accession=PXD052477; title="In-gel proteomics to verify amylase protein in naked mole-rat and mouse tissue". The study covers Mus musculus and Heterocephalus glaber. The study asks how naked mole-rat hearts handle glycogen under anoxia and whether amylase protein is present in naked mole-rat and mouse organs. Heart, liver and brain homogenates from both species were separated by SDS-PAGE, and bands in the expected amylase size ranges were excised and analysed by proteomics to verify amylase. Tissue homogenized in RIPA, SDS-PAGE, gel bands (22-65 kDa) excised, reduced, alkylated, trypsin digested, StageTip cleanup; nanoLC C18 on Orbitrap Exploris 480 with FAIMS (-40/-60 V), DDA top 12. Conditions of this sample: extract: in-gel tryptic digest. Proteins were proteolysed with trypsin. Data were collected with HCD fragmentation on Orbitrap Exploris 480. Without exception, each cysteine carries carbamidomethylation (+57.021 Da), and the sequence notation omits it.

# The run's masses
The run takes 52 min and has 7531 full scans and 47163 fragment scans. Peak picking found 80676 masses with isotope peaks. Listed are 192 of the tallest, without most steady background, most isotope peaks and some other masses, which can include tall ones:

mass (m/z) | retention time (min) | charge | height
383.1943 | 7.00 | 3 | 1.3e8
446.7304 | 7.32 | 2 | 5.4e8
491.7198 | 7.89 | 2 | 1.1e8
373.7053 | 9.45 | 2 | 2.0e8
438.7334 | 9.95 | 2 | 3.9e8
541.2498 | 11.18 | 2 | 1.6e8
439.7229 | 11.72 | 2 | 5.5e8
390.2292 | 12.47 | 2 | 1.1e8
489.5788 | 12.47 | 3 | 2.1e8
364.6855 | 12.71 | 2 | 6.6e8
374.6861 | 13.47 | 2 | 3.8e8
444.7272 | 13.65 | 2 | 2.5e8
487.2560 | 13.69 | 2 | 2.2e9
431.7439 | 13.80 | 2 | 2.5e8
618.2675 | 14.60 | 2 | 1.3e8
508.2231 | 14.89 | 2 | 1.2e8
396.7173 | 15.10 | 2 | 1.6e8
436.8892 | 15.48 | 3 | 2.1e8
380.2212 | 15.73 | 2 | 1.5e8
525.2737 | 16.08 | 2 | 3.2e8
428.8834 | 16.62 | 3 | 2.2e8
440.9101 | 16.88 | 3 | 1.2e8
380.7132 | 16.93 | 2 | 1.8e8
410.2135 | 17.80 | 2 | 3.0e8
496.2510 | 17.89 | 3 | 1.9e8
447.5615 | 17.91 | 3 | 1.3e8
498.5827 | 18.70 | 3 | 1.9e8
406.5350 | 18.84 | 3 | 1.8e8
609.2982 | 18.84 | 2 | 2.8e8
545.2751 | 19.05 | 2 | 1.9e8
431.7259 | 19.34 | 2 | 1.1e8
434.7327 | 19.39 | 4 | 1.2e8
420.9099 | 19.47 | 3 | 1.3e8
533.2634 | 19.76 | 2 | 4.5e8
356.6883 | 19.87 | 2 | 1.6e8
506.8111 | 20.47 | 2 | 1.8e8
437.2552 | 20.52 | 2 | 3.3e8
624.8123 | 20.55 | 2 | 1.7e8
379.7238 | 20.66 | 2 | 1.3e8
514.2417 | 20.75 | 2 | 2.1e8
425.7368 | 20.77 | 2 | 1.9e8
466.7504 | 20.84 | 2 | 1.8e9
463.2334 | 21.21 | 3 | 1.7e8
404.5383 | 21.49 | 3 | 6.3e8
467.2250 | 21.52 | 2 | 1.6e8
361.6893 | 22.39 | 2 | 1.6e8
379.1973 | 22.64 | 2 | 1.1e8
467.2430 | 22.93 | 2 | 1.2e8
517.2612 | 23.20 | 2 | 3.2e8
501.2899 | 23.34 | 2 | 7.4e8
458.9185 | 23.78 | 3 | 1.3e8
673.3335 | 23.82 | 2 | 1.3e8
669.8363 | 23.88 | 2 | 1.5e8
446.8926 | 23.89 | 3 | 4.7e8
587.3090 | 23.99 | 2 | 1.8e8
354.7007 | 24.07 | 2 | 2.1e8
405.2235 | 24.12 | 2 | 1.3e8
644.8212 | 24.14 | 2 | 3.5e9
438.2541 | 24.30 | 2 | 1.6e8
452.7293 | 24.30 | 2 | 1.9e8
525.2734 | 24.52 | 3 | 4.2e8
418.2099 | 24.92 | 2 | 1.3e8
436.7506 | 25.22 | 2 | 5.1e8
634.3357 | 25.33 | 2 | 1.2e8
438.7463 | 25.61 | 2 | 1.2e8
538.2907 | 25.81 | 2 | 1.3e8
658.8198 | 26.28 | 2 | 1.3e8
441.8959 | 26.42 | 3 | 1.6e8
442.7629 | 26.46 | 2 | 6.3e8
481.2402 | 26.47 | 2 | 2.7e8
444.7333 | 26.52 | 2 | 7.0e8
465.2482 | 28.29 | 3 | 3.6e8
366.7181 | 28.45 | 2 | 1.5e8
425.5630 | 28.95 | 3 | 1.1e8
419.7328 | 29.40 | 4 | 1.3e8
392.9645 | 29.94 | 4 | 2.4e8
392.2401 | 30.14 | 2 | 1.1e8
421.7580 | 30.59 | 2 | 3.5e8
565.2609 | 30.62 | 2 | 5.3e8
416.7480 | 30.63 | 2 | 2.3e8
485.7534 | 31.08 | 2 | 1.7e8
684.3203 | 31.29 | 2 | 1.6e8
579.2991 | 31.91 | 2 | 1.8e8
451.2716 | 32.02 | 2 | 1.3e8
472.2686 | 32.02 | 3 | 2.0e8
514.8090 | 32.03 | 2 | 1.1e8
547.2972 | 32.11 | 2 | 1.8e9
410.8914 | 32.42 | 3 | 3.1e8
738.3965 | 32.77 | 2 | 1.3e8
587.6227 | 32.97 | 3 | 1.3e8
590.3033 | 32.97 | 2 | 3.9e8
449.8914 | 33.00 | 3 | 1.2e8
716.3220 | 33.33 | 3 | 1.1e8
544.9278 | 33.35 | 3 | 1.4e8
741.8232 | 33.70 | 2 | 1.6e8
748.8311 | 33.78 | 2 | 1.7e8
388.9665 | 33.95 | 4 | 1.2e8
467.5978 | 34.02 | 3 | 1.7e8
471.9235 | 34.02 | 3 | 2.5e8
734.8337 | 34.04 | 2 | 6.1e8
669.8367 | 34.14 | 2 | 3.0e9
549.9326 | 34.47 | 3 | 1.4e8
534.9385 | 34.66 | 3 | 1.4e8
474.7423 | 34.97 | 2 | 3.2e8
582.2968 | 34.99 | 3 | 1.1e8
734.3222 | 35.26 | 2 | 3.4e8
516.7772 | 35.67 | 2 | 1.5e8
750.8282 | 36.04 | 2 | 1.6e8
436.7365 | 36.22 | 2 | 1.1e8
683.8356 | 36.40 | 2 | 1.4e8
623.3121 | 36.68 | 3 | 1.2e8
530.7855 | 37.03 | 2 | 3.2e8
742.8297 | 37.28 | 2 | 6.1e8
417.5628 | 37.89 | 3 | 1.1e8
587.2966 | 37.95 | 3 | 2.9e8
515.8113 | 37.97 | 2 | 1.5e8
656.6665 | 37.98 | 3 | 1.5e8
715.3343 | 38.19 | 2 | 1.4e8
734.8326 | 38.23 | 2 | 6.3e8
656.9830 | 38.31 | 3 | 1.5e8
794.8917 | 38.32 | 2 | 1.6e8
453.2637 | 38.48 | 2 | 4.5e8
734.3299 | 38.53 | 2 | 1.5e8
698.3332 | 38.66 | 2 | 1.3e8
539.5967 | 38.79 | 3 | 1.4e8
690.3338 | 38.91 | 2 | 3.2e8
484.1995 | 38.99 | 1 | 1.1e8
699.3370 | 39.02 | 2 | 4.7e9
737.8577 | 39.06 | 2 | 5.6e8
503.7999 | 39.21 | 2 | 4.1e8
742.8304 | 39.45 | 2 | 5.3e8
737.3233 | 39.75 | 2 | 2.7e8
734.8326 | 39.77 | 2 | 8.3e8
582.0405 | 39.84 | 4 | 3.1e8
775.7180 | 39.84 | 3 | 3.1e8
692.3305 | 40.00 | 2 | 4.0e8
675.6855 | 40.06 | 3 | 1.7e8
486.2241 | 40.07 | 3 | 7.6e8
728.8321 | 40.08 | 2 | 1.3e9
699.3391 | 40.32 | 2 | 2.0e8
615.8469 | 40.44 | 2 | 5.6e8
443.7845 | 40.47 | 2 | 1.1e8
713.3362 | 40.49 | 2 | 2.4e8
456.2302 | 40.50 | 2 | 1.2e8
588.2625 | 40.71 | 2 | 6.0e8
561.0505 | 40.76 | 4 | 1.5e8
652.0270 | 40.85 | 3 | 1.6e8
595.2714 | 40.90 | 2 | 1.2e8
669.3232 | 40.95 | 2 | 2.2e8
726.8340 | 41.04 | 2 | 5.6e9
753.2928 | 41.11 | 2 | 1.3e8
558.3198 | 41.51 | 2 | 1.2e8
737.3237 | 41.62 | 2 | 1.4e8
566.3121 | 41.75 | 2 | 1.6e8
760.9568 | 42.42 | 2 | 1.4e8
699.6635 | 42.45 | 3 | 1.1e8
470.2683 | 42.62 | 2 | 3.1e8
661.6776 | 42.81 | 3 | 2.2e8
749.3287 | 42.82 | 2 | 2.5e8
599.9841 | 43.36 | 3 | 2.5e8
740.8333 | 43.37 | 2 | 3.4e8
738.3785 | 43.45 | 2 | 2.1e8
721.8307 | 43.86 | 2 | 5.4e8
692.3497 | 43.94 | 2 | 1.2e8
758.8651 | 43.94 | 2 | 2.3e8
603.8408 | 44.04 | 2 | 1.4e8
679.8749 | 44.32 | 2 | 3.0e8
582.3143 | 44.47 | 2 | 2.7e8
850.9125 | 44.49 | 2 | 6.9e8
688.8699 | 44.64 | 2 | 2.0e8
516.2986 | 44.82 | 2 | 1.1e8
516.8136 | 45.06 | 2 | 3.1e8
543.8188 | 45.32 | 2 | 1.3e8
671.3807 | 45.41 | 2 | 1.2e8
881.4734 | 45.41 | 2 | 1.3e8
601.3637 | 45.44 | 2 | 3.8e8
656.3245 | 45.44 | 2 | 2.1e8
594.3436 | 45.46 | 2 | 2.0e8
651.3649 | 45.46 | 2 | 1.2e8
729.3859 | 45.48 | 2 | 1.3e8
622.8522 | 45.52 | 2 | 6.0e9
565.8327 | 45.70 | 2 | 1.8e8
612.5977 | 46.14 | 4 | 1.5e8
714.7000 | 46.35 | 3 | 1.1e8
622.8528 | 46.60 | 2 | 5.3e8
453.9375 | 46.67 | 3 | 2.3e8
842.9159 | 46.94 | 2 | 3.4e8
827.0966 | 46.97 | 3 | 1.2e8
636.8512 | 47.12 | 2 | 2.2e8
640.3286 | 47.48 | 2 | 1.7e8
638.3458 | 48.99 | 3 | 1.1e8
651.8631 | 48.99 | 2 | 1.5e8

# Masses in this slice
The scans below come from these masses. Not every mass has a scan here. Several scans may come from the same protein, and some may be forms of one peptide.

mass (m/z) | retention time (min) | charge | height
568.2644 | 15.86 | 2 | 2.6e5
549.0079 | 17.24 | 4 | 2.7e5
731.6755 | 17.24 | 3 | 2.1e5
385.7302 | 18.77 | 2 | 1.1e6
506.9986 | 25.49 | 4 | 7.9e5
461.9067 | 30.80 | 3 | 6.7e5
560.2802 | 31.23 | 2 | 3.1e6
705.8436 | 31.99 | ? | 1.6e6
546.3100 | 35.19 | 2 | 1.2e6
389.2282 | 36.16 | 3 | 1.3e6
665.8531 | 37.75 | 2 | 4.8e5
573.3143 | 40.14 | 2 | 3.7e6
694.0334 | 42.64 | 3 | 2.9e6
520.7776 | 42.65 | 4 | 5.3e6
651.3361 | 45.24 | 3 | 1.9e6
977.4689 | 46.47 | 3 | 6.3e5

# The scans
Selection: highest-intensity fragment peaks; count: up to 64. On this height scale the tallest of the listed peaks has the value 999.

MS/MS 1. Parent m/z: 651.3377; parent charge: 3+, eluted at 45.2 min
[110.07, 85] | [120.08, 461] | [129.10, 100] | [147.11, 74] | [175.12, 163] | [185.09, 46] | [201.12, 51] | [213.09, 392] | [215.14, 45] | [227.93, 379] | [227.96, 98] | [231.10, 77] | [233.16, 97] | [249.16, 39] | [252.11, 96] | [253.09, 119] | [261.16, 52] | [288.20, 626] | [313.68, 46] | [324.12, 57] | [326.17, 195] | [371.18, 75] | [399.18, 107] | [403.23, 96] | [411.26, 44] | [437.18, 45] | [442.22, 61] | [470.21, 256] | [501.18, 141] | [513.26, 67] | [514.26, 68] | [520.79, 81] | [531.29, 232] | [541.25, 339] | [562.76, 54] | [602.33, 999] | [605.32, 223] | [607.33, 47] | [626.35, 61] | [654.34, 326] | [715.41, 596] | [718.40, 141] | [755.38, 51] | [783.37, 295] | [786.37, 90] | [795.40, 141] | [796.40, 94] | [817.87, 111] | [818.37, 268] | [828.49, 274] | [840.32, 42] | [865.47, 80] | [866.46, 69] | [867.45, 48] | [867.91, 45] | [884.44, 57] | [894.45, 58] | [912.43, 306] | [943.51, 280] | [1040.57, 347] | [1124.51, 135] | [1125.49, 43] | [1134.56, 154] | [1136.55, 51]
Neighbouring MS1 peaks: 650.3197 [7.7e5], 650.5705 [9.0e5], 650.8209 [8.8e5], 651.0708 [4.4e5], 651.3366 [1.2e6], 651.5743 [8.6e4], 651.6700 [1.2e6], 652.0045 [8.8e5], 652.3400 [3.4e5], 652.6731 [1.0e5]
Peptide candidates:
  GGHFAALEEPDLLAQDIR - 99%
Source protein: Epoxide hydrolase (Ephx1, A0AAX6S129, Heterocephalus glaber)
Fragment annotation:
ion	m/z
y(5)	602.33
y(2)	288.20
y(6)	715.41
Imm-F	120.08
PD internal	213.09
y(9)	1040.57
b(6)	541.25
b(7)	654.34
b(9)	912.43
b(8)	783.37
y(8)	943.51
y(7)	828.49
b(5)	470.21
y(4)	531.29
PDL internal	326.17
y(1)	175.12
b(11)	1124.51
b(4)	399.18
b(3)	252.11
y(3)	403.23
Imm-H	110.07
y(9)^2	520.79
a(4)	371.18
y(4)-NH3	514.26
a(6)	513.26
a(5)	442.22
b(11)^2	562.76
PD-CO internal	185.09
Probable second peptide in the scan: M[+15.9949]THDPNQPPRDLTDVFLTEVEK/4 at m/z 650.32, with y(1) 147.11, b(4) 501.18, y(5) 605.32, y(6) 718.40, y(7) 865.47

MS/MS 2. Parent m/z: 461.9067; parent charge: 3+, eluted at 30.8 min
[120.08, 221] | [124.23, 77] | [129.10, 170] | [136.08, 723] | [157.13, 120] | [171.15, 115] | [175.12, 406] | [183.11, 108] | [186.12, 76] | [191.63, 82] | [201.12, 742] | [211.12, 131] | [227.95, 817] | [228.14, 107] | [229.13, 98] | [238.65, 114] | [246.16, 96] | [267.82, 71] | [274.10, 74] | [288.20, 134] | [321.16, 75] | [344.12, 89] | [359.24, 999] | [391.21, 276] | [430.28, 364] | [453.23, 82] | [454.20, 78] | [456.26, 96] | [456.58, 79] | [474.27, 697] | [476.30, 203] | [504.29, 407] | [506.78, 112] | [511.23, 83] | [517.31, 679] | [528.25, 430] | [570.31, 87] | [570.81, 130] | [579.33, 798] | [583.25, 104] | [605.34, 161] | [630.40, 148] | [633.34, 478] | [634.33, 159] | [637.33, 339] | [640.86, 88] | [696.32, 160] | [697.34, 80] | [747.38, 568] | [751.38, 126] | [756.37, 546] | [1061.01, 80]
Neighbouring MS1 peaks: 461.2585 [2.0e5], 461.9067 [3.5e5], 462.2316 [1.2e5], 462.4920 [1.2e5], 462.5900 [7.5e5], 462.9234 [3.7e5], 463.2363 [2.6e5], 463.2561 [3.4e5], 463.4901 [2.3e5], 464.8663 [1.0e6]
Peptide candidates:
  ARYLENYDAIR - 99%
Source protein: Ubiquitin carboxyl-terminal hydrolase (UCHL3, A0A0P6IY89, Heterocephalus glaber)
Fragment annotation:
ion	m/z
y(3)	359.24
Imm-Y	136.08
y(4)	474.27
b(6)	747.38
b(5)	633.34
b(4)	504.29
y(1)	175.12
y(5)	637.33
b(3)	391.21
a(4)	476.30
a(5)	605.34
y(2)	288.20
b(2)-NH3	211.12
y(6)	751.38
b(2)	228.14
y(4)-NH3^2	229.13
y(4)-H2O	456.26

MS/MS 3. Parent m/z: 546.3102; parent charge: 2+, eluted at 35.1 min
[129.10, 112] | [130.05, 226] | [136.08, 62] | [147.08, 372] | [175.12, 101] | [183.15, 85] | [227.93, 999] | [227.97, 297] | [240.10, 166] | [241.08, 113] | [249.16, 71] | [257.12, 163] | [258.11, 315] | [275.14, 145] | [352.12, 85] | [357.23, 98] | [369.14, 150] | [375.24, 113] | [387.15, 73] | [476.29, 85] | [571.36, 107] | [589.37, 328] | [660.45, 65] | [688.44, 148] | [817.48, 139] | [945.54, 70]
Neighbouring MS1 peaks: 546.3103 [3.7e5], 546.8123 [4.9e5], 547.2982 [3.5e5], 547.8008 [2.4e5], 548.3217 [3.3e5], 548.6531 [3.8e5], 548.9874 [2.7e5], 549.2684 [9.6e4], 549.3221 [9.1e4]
Peptide candidates:
  KFVTLVEQQ - 99%
Source protein: Epoxide hydrolase (Ephx1, A0AAX6S129, Heterocephalus glaber)
Fragment annotation:
ion	m/z
y(1)	147.08
b(5)	589.37
y(2)-NH3	258.11
y(1)-NH3	130.05
y(2)-H2O	257.12
b(6)	688.44
y(2)	275.14
b(7)	817.48
b(3)	375.24
b(5)-H2O	571.36
b(3)-H2O	357.23
b(4)	476.29
y(3)-NH3	387.15
b(8)	945.54
a(6)	660.45

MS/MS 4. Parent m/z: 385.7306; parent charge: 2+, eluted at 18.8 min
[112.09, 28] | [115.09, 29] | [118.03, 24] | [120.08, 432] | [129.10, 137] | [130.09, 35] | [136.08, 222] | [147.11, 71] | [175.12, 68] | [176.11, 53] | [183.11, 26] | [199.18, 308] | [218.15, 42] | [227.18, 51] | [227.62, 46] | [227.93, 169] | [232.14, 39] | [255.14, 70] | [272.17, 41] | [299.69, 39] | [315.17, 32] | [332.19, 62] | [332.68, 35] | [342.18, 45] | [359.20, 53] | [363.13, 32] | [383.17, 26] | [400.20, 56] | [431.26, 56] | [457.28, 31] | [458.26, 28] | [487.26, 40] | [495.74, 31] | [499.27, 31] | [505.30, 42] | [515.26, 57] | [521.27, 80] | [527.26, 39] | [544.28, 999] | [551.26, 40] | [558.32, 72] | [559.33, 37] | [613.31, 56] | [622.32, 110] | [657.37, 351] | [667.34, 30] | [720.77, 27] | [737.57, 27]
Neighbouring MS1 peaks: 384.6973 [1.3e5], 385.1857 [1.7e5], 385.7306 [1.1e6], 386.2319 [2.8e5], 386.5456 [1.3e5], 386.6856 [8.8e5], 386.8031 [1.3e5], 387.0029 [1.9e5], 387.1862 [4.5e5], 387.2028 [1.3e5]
Peptide candidates:
  LLGQSPR - 99%
Source protein: Proline dehydrogenase (Prodh2, A0AAX6PTX9, Heterocephalus glaber)
Fragment annotation:
ion	m/z
y(5)	544.28
y(6)	657.37
a(2)	199.18
y(2)-NH3	255.14
y(1)	175.12
y(3)	359.20
b(2)	227.18
y(3)-NH3	342.18
y(2)	272.17
y(4)	487.26
y(5)-NH3	527.26
Imm-R-NH3	112.09

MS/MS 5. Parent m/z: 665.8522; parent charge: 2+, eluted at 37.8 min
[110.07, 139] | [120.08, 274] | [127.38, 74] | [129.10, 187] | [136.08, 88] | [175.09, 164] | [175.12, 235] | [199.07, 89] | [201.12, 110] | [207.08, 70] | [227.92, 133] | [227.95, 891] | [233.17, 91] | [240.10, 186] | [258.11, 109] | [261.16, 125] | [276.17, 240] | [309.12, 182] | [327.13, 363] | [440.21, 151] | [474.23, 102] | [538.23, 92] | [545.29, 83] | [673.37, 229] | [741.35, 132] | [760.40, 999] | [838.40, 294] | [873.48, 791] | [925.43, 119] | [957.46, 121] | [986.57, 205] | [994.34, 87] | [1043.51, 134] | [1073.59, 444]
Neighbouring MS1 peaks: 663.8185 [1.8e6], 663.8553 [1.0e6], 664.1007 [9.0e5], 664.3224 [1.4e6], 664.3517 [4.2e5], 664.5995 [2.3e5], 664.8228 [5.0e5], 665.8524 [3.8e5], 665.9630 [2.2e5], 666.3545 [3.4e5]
Peptide candidates:
  EQSLLSQELQR - 99%
Source protein: Proline dehydrogenase (Prodh2, A0AAX6PTX9, Heterocephalus glaber)
Fragment annotation:
ion	m/z
y(6)	760.40
y(7)	873.48
y(9)	1073.59
b(3)-H2O	327.13
y(1)	175.12
y(5)	673.37
y(8)	986.57
b(2)-H2O	240.10
b(4)-H2O	440.21
SL internal	201.12
b(2)	258.11
y(4)	545.29

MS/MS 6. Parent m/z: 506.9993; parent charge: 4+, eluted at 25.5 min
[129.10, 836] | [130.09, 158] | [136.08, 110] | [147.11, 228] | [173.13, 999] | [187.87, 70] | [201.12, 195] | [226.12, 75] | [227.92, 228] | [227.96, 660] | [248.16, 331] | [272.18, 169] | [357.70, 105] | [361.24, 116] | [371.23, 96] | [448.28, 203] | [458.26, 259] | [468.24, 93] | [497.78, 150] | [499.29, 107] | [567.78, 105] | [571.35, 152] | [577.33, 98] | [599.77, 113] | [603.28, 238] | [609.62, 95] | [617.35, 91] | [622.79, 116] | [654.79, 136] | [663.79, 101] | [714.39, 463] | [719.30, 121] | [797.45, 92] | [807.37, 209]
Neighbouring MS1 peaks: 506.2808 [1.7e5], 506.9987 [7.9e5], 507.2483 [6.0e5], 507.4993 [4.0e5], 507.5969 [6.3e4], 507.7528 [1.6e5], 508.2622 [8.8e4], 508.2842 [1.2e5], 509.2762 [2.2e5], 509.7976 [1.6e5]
Peptide candidates:
  SLKELQEM[+15.9949]DKDDESLTK - 99%
Source protein: Rho GDP-dissociation inhibitor 2 isoform X1 (Arhgdib, A0AAX6T436, Heterocephalus glaber)
Fragment annotation:
ion	m/z
a(2)	173.13
y(1)-H2O	129.10
y(2)	248.16
b(4)	458.26
y(1)	147.11
y(7)	807.37
y(4)	448.28
b(2)	201.12
y(1)-NH3	130.09
b(5)	571.35
y(11)-H2O^2	654.79
y(12)-NH3^2	719.30
y(3)	361.24
KELQ internal	499.29
y(11)^2	663.79
y(5)	577.33
LKE internal	371.23
y(8)^2	468.24

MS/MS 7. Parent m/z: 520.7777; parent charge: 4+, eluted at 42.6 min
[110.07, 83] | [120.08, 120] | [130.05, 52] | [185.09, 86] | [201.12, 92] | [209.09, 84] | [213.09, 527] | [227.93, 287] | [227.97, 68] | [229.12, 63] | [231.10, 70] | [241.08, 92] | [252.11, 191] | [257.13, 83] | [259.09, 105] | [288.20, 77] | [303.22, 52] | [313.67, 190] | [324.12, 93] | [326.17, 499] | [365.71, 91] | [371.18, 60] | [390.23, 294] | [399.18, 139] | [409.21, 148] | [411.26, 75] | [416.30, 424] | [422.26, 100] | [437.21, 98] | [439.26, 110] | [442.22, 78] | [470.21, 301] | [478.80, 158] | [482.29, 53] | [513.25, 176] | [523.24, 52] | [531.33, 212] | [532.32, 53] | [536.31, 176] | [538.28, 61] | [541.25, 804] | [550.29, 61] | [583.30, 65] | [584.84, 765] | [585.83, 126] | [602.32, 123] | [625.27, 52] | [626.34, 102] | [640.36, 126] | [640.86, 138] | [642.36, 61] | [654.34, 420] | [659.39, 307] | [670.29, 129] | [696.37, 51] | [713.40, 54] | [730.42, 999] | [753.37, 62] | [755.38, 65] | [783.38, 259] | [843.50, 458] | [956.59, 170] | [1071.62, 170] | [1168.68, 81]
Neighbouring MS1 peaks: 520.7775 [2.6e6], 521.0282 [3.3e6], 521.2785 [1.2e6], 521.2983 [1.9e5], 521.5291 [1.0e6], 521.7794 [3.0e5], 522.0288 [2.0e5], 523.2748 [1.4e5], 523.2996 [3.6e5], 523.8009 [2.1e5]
Relative to scan 1, the neutral mass is about 128.09 Da heavier. Shared peaks include scan 1's b(3), b(4), b(5), b(6), b(7) and b(8). Shifted by that mass: scan 1's y(1) to 303.22 (y(2) here), y(2) to 416.30 (y(3) here), y(3) to 531.33 (y(4) here), y(4) to 659.39 (y(5) here), y(5) to 730.42 (y(6) here).
Peptide candidates:
  GGHFAALEEPDLLAQDIRK - 99%
Source protein: Epoxide hydrolase (Ephx1, A0AAX6S129, Heterocephalus glaber)
Fragment annotation:
ion	m/z
y(6)	730.42
b(6)	541.25
y(10)^2	584.84
PD internal	213.09
PDL internal	326.17
y(7)	843.50
y(3)	416.30
b(7)	654.34
y(5)	659.39
b(5)	470.21
y(10)^3	390.23
b(8)	783.38
y(4)	531.33
b(3)	252.11
a(6)	513.25
y(9)^2	536.31
y(9)	1071.62
y(8)	956.59
y(8)^2	478.80
b(4)	399.18
y(11)-NH3^2	640.86
y(11)-H2O^2	640.36
Imm-F	120.08
PDLL internal	439.26
EE internal	259.09
a(7)	626.34
y(7)^2	422.26
EE-H2O internal	241.08
DL-CO internal	201.12
y(6)^2	365.71
PD-CO internal	185.09
Imm-H	110.07
y(10)	1168.68
a(5)	442.22
EE-CO internal	231.10
a(8)	755.38
DL internal	229.12
y(5)-NH3	642.36
a(4)	371.18
y(6)-NH3	713.40
b(6)-H2O	523.24
y(2)	303.22

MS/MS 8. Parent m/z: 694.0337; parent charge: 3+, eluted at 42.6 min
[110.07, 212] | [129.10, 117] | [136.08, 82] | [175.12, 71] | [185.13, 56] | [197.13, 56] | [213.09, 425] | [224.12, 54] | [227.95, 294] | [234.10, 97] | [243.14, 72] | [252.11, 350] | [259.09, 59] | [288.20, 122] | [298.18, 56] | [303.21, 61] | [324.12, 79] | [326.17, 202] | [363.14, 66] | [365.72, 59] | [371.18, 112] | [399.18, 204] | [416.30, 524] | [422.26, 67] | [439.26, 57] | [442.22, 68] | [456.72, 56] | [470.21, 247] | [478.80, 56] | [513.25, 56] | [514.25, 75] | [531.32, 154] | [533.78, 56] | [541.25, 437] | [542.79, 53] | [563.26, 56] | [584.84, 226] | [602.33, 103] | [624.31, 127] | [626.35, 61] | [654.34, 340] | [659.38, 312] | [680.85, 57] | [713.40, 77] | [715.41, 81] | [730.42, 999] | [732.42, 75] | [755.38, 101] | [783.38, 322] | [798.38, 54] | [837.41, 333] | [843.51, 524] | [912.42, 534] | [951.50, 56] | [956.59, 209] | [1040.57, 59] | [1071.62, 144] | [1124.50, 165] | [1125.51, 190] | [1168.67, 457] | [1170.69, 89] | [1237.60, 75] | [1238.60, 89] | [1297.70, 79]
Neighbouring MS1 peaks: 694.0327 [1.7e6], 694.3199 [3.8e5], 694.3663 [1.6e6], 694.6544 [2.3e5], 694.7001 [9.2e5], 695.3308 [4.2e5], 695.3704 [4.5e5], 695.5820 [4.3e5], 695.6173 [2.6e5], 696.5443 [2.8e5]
The same neutral mass as scan 7, in a different charge state and at about the same time. The peaks in common include scan 7's y(6)^2, y(7), y(7)^2, y(8), y(8)^2, y(9), y(10) and y(10)^2.
Peptide candidates:
  GGHFAALEEPDLLAQDIRK - 99%
Source protein: Epoxide hydrolase (Ephx1, A0AAX6S129, Heterocephalus glaber)
Fragment annotation:
ion	m/z
y(6)	730.42
b(9)	912.42
y(3)	416.30
y(7)	843.51
y(10)	1168.67
b(6)	541.25
PD internal	213.09
b(3)	252.11
b(7)	654.34
b(8)	783.38
y(5)	659.38
b(5)	470.21
y(10)^2	584.84
Imm-H	110.07
y(8)	956.59
b(4)	399.18
PDL internal	326.17
b(11) 13C	1125.51
b(11)	1124.50
y(4)	531.32
y(9)	1071.62
y(1)-H2O	129.10
a(4)	371.18
a(8)	755.38
b(3)-H2O	234.10
b(12) 13C	1238.60
y(11)	1297.70
y(6)-NH3	713.40
b(12)	1237.60
LE internal	243.14
y(7)^2	422.26
y(2)	303.21
a(7)	626.35
y(6)^2	365.72
EE internal	259.09
PDLL internal	439.26
y(8)^2	478.80
AL internal	185.13
a(6)	513.25
b(9)^2	456.72
a(3)	224.12

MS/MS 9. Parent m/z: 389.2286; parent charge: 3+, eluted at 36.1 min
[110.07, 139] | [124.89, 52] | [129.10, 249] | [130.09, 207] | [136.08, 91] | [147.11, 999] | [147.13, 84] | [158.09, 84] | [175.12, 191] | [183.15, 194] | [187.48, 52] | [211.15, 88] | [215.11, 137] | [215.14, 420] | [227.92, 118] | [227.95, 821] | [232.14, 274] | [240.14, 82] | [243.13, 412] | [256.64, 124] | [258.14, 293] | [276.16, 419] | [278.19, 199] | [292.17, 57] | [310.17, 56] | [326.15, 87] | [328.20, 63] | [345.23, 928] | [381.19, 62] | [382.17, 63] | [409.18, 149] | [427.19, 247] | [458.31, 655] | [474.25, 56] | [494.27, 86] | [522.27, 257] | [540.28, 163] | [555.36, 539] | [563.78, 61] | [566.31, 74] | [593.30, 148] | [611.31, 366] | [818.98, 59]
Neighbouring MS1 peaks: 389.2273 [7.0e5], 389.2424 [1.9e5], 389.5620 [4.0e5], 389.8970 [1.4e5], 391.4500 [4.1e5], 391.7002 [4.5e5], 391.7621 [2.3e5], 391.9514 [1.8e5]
Peptide candidates:
  STHTLAPLLGR - 99%
Source protein: Epoxide hydrolase (Ephx1, A0AAX6S129, Heterocephalus glaber)
Fragment annotation:
ion	m/z
y(3)	345.23
y(4)	458.31
y(5)	555.36
TL internal	215.14
b(6)	611.31
y(2)	232.14
b(5)-H2O	522.27
b(4)	427.19
y(5)^2	278.19
PL-CO internal	183.15
y(1)	175.12
b(5)	540.28
b(4)-H2O	409.18
b(6)-H2O	593.30
Imm-H	110.07
y(2)-NH3	215.11
PL internal	211.15
b(3)	326.15
y(1)-NH3	158.09
y(3)-NH3	328.20

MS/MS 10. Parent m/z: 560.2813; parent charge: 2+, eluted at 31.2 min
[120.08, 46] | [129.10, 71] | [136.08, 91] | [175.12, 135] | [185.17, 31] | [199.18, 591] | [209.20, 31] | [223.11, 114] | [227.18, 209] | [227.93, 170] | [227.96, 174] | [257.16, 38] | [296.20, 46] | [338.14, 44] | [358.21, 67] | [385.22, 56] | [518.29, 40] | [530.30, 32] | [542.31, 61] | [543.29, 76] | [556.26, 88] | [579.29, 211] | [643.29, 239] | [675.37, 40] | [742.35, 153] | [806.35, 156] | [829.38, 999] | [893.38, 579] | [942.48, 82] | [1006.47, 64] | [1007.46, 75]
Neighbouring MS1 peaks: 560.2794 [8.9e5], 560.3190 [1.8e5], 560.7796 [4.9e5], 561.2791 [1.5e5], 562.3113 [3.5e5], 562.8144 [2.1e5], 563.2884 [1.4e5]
Peptide candidates:
  LLSYSYM[+15.9949]AR - 99%
Source protein: Epoxide hydrolase (Ephx1, A0AAX6S129, Heterocephalus glaber)
Fragment annotation:
ion	m/z
y(7)-CH4SO	829.38
a(2)	199.18
y(7)	893.38
y(5)	643.29
y(5)-CH4SO	579.29
b(2)	227.18
y(6)	806.35
y(6)-CH4SO	742.35
y(1)	175.12
Imm-Y	136.08
y(4)	556.26
y(8) 13C	1007.46
y(8)	1006.47
b(3)-H2O	296.20
SYS internal	338.14

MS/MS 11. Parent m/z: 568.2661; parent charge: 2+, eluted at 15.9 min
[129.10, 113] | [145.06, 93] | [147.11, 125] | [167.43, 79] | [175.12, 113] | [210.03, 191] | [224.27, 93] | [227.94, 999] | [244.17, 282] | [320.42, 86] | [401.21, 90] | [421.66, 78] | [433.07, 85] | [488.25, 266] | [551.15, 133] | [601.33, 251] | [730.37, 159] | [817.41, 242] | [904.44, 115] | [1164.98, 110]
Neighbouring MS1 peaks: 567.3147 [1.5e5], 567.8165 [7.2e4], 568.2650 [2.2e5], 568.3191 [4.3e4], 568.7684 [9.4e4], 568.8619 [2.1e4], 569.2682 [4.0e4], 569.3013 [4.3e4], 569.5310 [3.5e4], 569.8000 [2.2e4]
Peptide candidates:
  SGSSSELSPER - 99%
Source protein: Proline dehydrogenase (Prodh2, A0AAX6PTX9, Heterocephalus glaber)
Fragment annotation:
ion	m/z
y(4)	488.25
y(5)	601.33
y(7)	817.41
y(6)	730.37
y(8)	904.44
y(1)	175.12
b(2)	145.06
y(3)	401.21

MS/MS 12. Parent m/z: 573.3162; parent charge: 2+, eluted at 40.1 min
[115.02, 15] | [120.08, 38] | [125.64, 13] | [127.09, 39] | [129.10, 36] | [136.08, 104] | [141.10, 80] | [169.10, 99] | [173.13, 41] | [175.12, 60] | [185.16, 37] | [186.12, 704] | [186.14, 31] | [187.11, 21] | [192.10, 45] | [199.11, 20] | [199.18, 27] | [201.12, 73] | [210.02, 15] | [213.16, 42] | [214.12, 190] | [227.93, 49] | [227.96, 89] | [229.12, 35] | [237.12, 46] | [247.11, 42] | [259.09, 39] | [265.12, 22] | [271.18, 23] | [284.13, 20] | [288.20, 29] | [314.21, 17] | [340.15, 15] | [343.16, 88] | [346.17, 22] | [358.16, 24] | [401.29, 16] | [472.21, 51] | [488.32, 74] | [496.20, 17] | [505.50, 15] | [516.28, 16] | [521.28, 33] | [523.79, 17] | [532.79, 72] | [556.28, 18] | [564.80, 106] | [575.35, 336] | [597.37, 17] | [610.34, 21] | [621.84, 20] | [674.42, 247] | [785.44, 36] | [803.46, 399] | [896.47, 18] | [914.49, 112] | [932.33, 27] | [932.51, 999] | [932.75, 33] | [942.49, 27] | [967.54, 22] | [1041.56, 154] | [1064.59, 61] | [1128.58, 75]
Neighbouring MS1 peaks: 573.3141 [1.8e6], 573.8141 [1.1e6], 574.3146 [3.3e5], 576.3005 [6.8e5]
Peptide candidates:
  NVEEVSSLLR - 90%
Source protein: T-complex protein 1 subunit theta (CCT8, A0A0N8ESQ8, Heterocephalus glaber)
Fragment annotation:
ion	m/z
y(8)	932.51
a(2)	186.12
y(7)	803.46
y(5)	575.35
y(6)	674.42
b(2)	214.12
y(8)-H2O	914.49
precursor-NH3^2	564.80
VS-H2O internal	169.10
b(3)	343.16
y(4)	488.32
SL internal	201.12
y(1)	175.12
b(4)	472.21
SL-CO internal	173.13
EE internal	259.09
y(7)-H2O	785.44
VE internal	229.12
y(2)	288.20
VEE internal	358.16
y(2)-NH3	271.18
VS internal	187.11
SLL internal	314.21
y(3)	401.29
VEE-H2O internal	340.15

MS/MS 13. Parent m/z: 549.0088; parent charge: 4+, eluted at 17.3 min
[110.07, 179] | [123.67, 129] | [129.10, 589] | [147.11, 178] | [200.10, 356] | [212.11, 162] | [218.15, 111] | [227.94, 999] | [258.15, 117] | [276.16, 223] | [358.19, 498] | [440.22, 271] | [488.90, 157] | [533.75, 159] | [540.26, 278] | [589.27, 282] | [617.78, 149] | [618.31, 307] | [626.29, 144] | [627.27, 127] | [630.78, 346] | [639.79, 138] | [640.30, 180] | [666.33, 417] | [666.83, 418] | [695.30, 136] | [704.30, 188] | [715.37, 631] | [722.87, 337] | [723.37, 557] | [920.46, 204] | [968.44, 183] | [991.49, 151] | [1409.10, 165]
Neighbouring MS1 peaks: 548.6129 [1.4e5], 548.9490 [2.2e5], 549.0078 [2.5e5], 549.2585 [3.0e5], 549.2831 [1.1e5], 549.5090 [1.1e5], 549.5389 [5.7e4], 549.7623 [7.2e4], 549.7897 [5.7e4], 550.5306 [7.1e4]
Peptide candidates:
  VTHETSAHEGQTEAPNIDEK - 90%
Source protein: Ubiquitin carboxyl-terminal hydrolase (UCHL3, A0A0P6IY89, Heterocephalus glaber)
Fragment annotation:
ion	m/z
y(6)	715.37
y(1)-H2O	129.10
y(6)^2	358.19
b(12)-H2O^2	630.78
y(5)	618.31
b(11)^2	589.27
PNID internal	440.22
y(2)	276.16
b(13)^2	704.30
Imm-H	110.07
y(1)	147.11
b(12)^2	639.79
b(13)-H2O^2	695.30
y(2)-H2O	258.15

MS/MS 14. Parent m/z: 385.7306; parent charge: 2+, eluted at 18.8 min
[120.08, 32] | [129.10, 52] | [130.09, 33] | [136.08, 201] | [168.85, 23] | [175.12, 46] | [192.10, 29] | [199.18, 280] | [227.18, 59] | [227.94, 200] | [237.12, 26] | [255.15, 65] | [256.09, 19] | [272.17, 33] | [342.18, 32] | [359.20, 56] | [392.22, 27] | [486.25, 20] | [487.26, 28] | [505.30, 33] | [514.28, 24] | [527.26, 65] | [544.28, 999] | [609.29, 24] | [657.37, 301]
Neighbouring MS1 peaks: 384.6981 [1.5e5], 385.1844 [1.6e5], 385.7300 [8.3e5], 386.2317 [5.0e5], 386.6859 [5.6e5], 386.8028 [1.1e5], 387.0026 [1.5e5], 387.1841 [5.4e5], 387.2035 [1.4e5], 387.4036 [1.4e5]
Same precursor as scan 4 and at about the same time. Shared peaks include that scan's b(2), y(1), y(2), y(3), y(4), y(5) and y(6).
Peptide candidates:
  LLGQSPR - 99%
Source protein: Proline dehydrogenase (Prodh2, A0AAX6PTX9, Heterocephalus glaber)
Fragment annotation:
ion	m/z
y(5)	544.28
y(6)	657.37
a(2)	199.18
y(5)-NH3	527.26
y(2)-NH3	255.15
b(2)	227.18
y(3)	359.20
y(1)	175.12
y(2)	272.17
y(3)-NH3	342.18
y(4)	487.26

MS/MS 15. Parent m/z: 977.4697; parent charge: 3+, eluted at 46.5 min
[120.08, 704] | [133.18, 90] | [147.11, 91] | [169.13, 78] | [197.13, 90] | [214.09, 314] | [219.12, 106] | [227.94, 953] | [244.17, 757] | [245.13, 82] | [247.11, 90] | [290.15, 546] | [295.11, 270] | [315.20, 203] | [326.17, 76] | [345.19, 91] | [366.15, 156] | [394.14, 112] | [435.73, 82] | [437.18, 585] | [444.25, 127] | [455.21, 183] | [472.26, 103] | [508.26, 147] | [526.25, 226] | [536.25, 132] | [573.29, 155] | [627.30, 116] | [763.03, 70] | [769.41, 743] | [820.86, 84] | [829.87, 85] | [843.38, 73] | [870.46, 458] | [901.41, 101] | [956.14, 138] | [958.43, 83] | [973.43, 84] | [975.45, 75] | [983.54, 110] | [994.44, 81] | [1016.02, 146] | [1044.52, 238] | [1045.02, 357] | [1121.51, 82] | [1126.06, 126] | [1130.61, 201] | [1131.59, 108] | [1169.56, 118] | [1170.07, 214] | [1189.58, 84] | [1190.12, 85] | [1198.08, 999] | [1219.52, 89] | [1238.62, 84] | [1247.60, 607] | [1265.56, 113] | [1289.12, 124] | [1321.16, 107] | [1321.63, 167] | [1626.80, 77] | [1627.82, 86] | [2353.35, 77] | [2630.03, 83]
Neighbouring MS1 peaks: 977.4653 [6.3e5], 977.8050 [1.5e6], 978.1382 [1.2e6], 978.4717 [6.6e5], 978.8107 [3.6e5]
Peptide candidates:
  AAFM[+15.9949]VGSYGPRPEEYEFLTPVEEAPK - 99%
Source protein: Rho GDP-dissociation inhibitor 2 isoform X1 (Arhgdib, A0AAX6T436, Heterocephalus glaber)
Fragment annotation:
ion	m/z
y(21)^2	1198.08
y(2)	244.17
y(7)	769.41
Imm-F	120.08
y(22)^2	1247.60
b(4)	437.18
b(3)	290.15
y(8)	870.46
y(18)^2 13C	1045.02
FM[+15.9949] internal	295.11
y(18)^2	1044.52
PVEEA internal	526.25
y(3)	315.20
y(10)	1130.61
PVEE internal	455.21
AFM[+15.9949] internal	366.15
y(5)	573.29
a(5)	508.26
y(17)^2	1016.02
precursor-CH4SO^3	956.14
b(5)	536.25
y(4)	444.25
y(19)^2	1126.06
y(20)^2	1169.56
y(9)	983.54
M[+15.9949]V-CO internal	219.12
y(1)	147.11
PV internal	197.13
M[+15.9949]V internal	247.11
y(21)-NH3^2	1189.58
y(22)-H2O^2	1238.62
b(20)-NH3^2	1121.51
y(8)^2	435.73
PV-CO internal	169.13
PVE internal	326.17
b(8)	843.38

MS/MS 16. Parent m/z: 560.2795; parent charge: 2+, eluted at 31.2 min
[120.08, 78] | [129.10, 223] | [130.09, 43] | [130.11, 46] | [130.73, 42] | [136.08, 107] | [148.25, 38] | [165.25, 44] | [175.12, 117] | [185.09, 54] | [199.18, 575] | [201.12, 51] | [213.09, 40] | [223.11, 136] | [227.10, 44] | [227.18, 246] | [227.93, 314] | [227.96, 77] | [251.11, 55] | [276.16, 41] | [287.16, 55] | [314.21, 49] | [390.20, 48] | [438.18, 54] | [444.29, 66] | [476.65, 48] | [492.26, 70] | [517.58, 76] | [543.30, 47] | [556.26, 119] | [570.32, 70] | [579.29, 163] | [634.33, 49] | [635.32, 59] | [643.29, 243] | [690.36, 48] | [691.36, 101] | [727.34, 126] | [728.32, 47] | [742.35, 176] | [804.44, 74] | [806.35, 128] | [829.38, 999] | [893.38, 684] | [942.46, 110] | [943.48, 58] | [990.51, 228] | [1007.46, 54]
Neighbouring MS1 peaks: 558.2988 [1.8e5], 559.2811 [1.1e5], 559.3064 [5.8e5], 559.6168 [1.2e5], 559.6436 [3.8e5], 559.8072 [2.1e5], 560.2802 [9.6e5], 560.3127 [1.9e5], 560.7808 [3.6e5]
The same precursor as scan 10 and at about the same time. Shared peaks include that scan's b(2), y(1), y(4), y(5), y(6) and y(7).
Peptide candidates:
  LLSYSYM[+15.9949]AR - 99%
Source protein: Epoxide hydrolase (Ephx1, A0AAX6S129, Heterocephalus glaber)
Fragment annotation:
ion	m/z
y(7)-CH4SO	829.38
y(7)	893.38
a(2)	199.18
b(2)	227.18
y(5)	643.29
y(6)-CH4SO	742.35
y(5)-CH4SO	579.29
y(6)	806.35
y(4)	556.26
y(1)	175.12
Imm-Y	136.08
y(4)-CH4SO	492.26
y(7)-H2O^2	438.18
b(3)	314.21

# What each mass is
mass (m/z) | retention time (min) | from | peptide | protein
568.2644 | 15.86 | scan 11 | SGSSSELSPER | Prodh2
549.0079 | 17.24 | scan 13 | VTHETSAHEGQTEAPNIDEK | UCHL3
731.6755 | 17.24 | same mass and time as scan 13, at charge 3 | VTHETSAHEGQTEAPNIDEK | UCHL3
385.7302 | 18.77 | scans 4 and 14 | LLGQSPR | Prodh2
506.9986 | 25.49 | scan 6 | SLKELQEM[+15.9949]DKDDESLTK | Arhgdib
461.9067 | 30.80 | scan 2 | ARYLENYDAIR | UCHL3
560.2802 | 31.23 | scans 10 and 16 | LLSYSYM[+15.9949]AR | Ephx1
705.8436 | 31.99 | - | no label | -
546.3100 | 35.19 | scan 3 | KFVTLVEQQ | Ephx1
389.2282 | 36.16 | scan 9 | STHTLAPLLGR | Ephx1
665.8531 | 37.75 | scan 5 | EQSLLSQELQR | Prodh2
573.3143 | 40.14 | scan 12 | NVEEVSSLLR | CCT8
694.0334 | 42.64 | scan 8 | GGHFAALEEPDLLAQDIRK | Ephx1
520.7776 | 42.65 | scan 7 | GGHFAALEEPDLLAQDIRK | Ephx1
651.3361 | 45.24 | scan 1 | GGHFAALEEPDLLAQDIR | Ephx1
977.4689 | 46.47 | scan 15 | AAFM[+15.9949]VGSYGPRPEEYEFLTPVEEAPK | Arhgdib

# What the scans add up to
- Scans 1, 3, 7, 8, 9, 10 and 16: 5 peptides of Epoxide hydrolase (Ephx1, A0AAX6S129, Heterocephalus glaber). These scans cover residues 265-275 and 429-464 of its 464 residues.
- Scans 2 and 13: 2 peptides of Ubiquitin carboxyl-terminal hydrolase (UCHL3, A0A0P6IY89, Heterocephalus glaber). These scans cover residues 135-165 of its 230 residues.
- Scans 4, 5, 11 and 14: 3 peptides of Proline dehydrogenase (Prodh2, A0AAX6PTX9, Heterocephalus glaber). These scans cover residues 182-192, 441-451 and 453-459 of its 462 residues.
- Scans 6 and 15: 2 peptides of Rho GDP-dissociation inhibitor 2 isoform X1 (Arhgdib, A0AAX6T436, Heterocephalus glaber). These scans cover residues 42-58 and 150-175 of its 212 residues.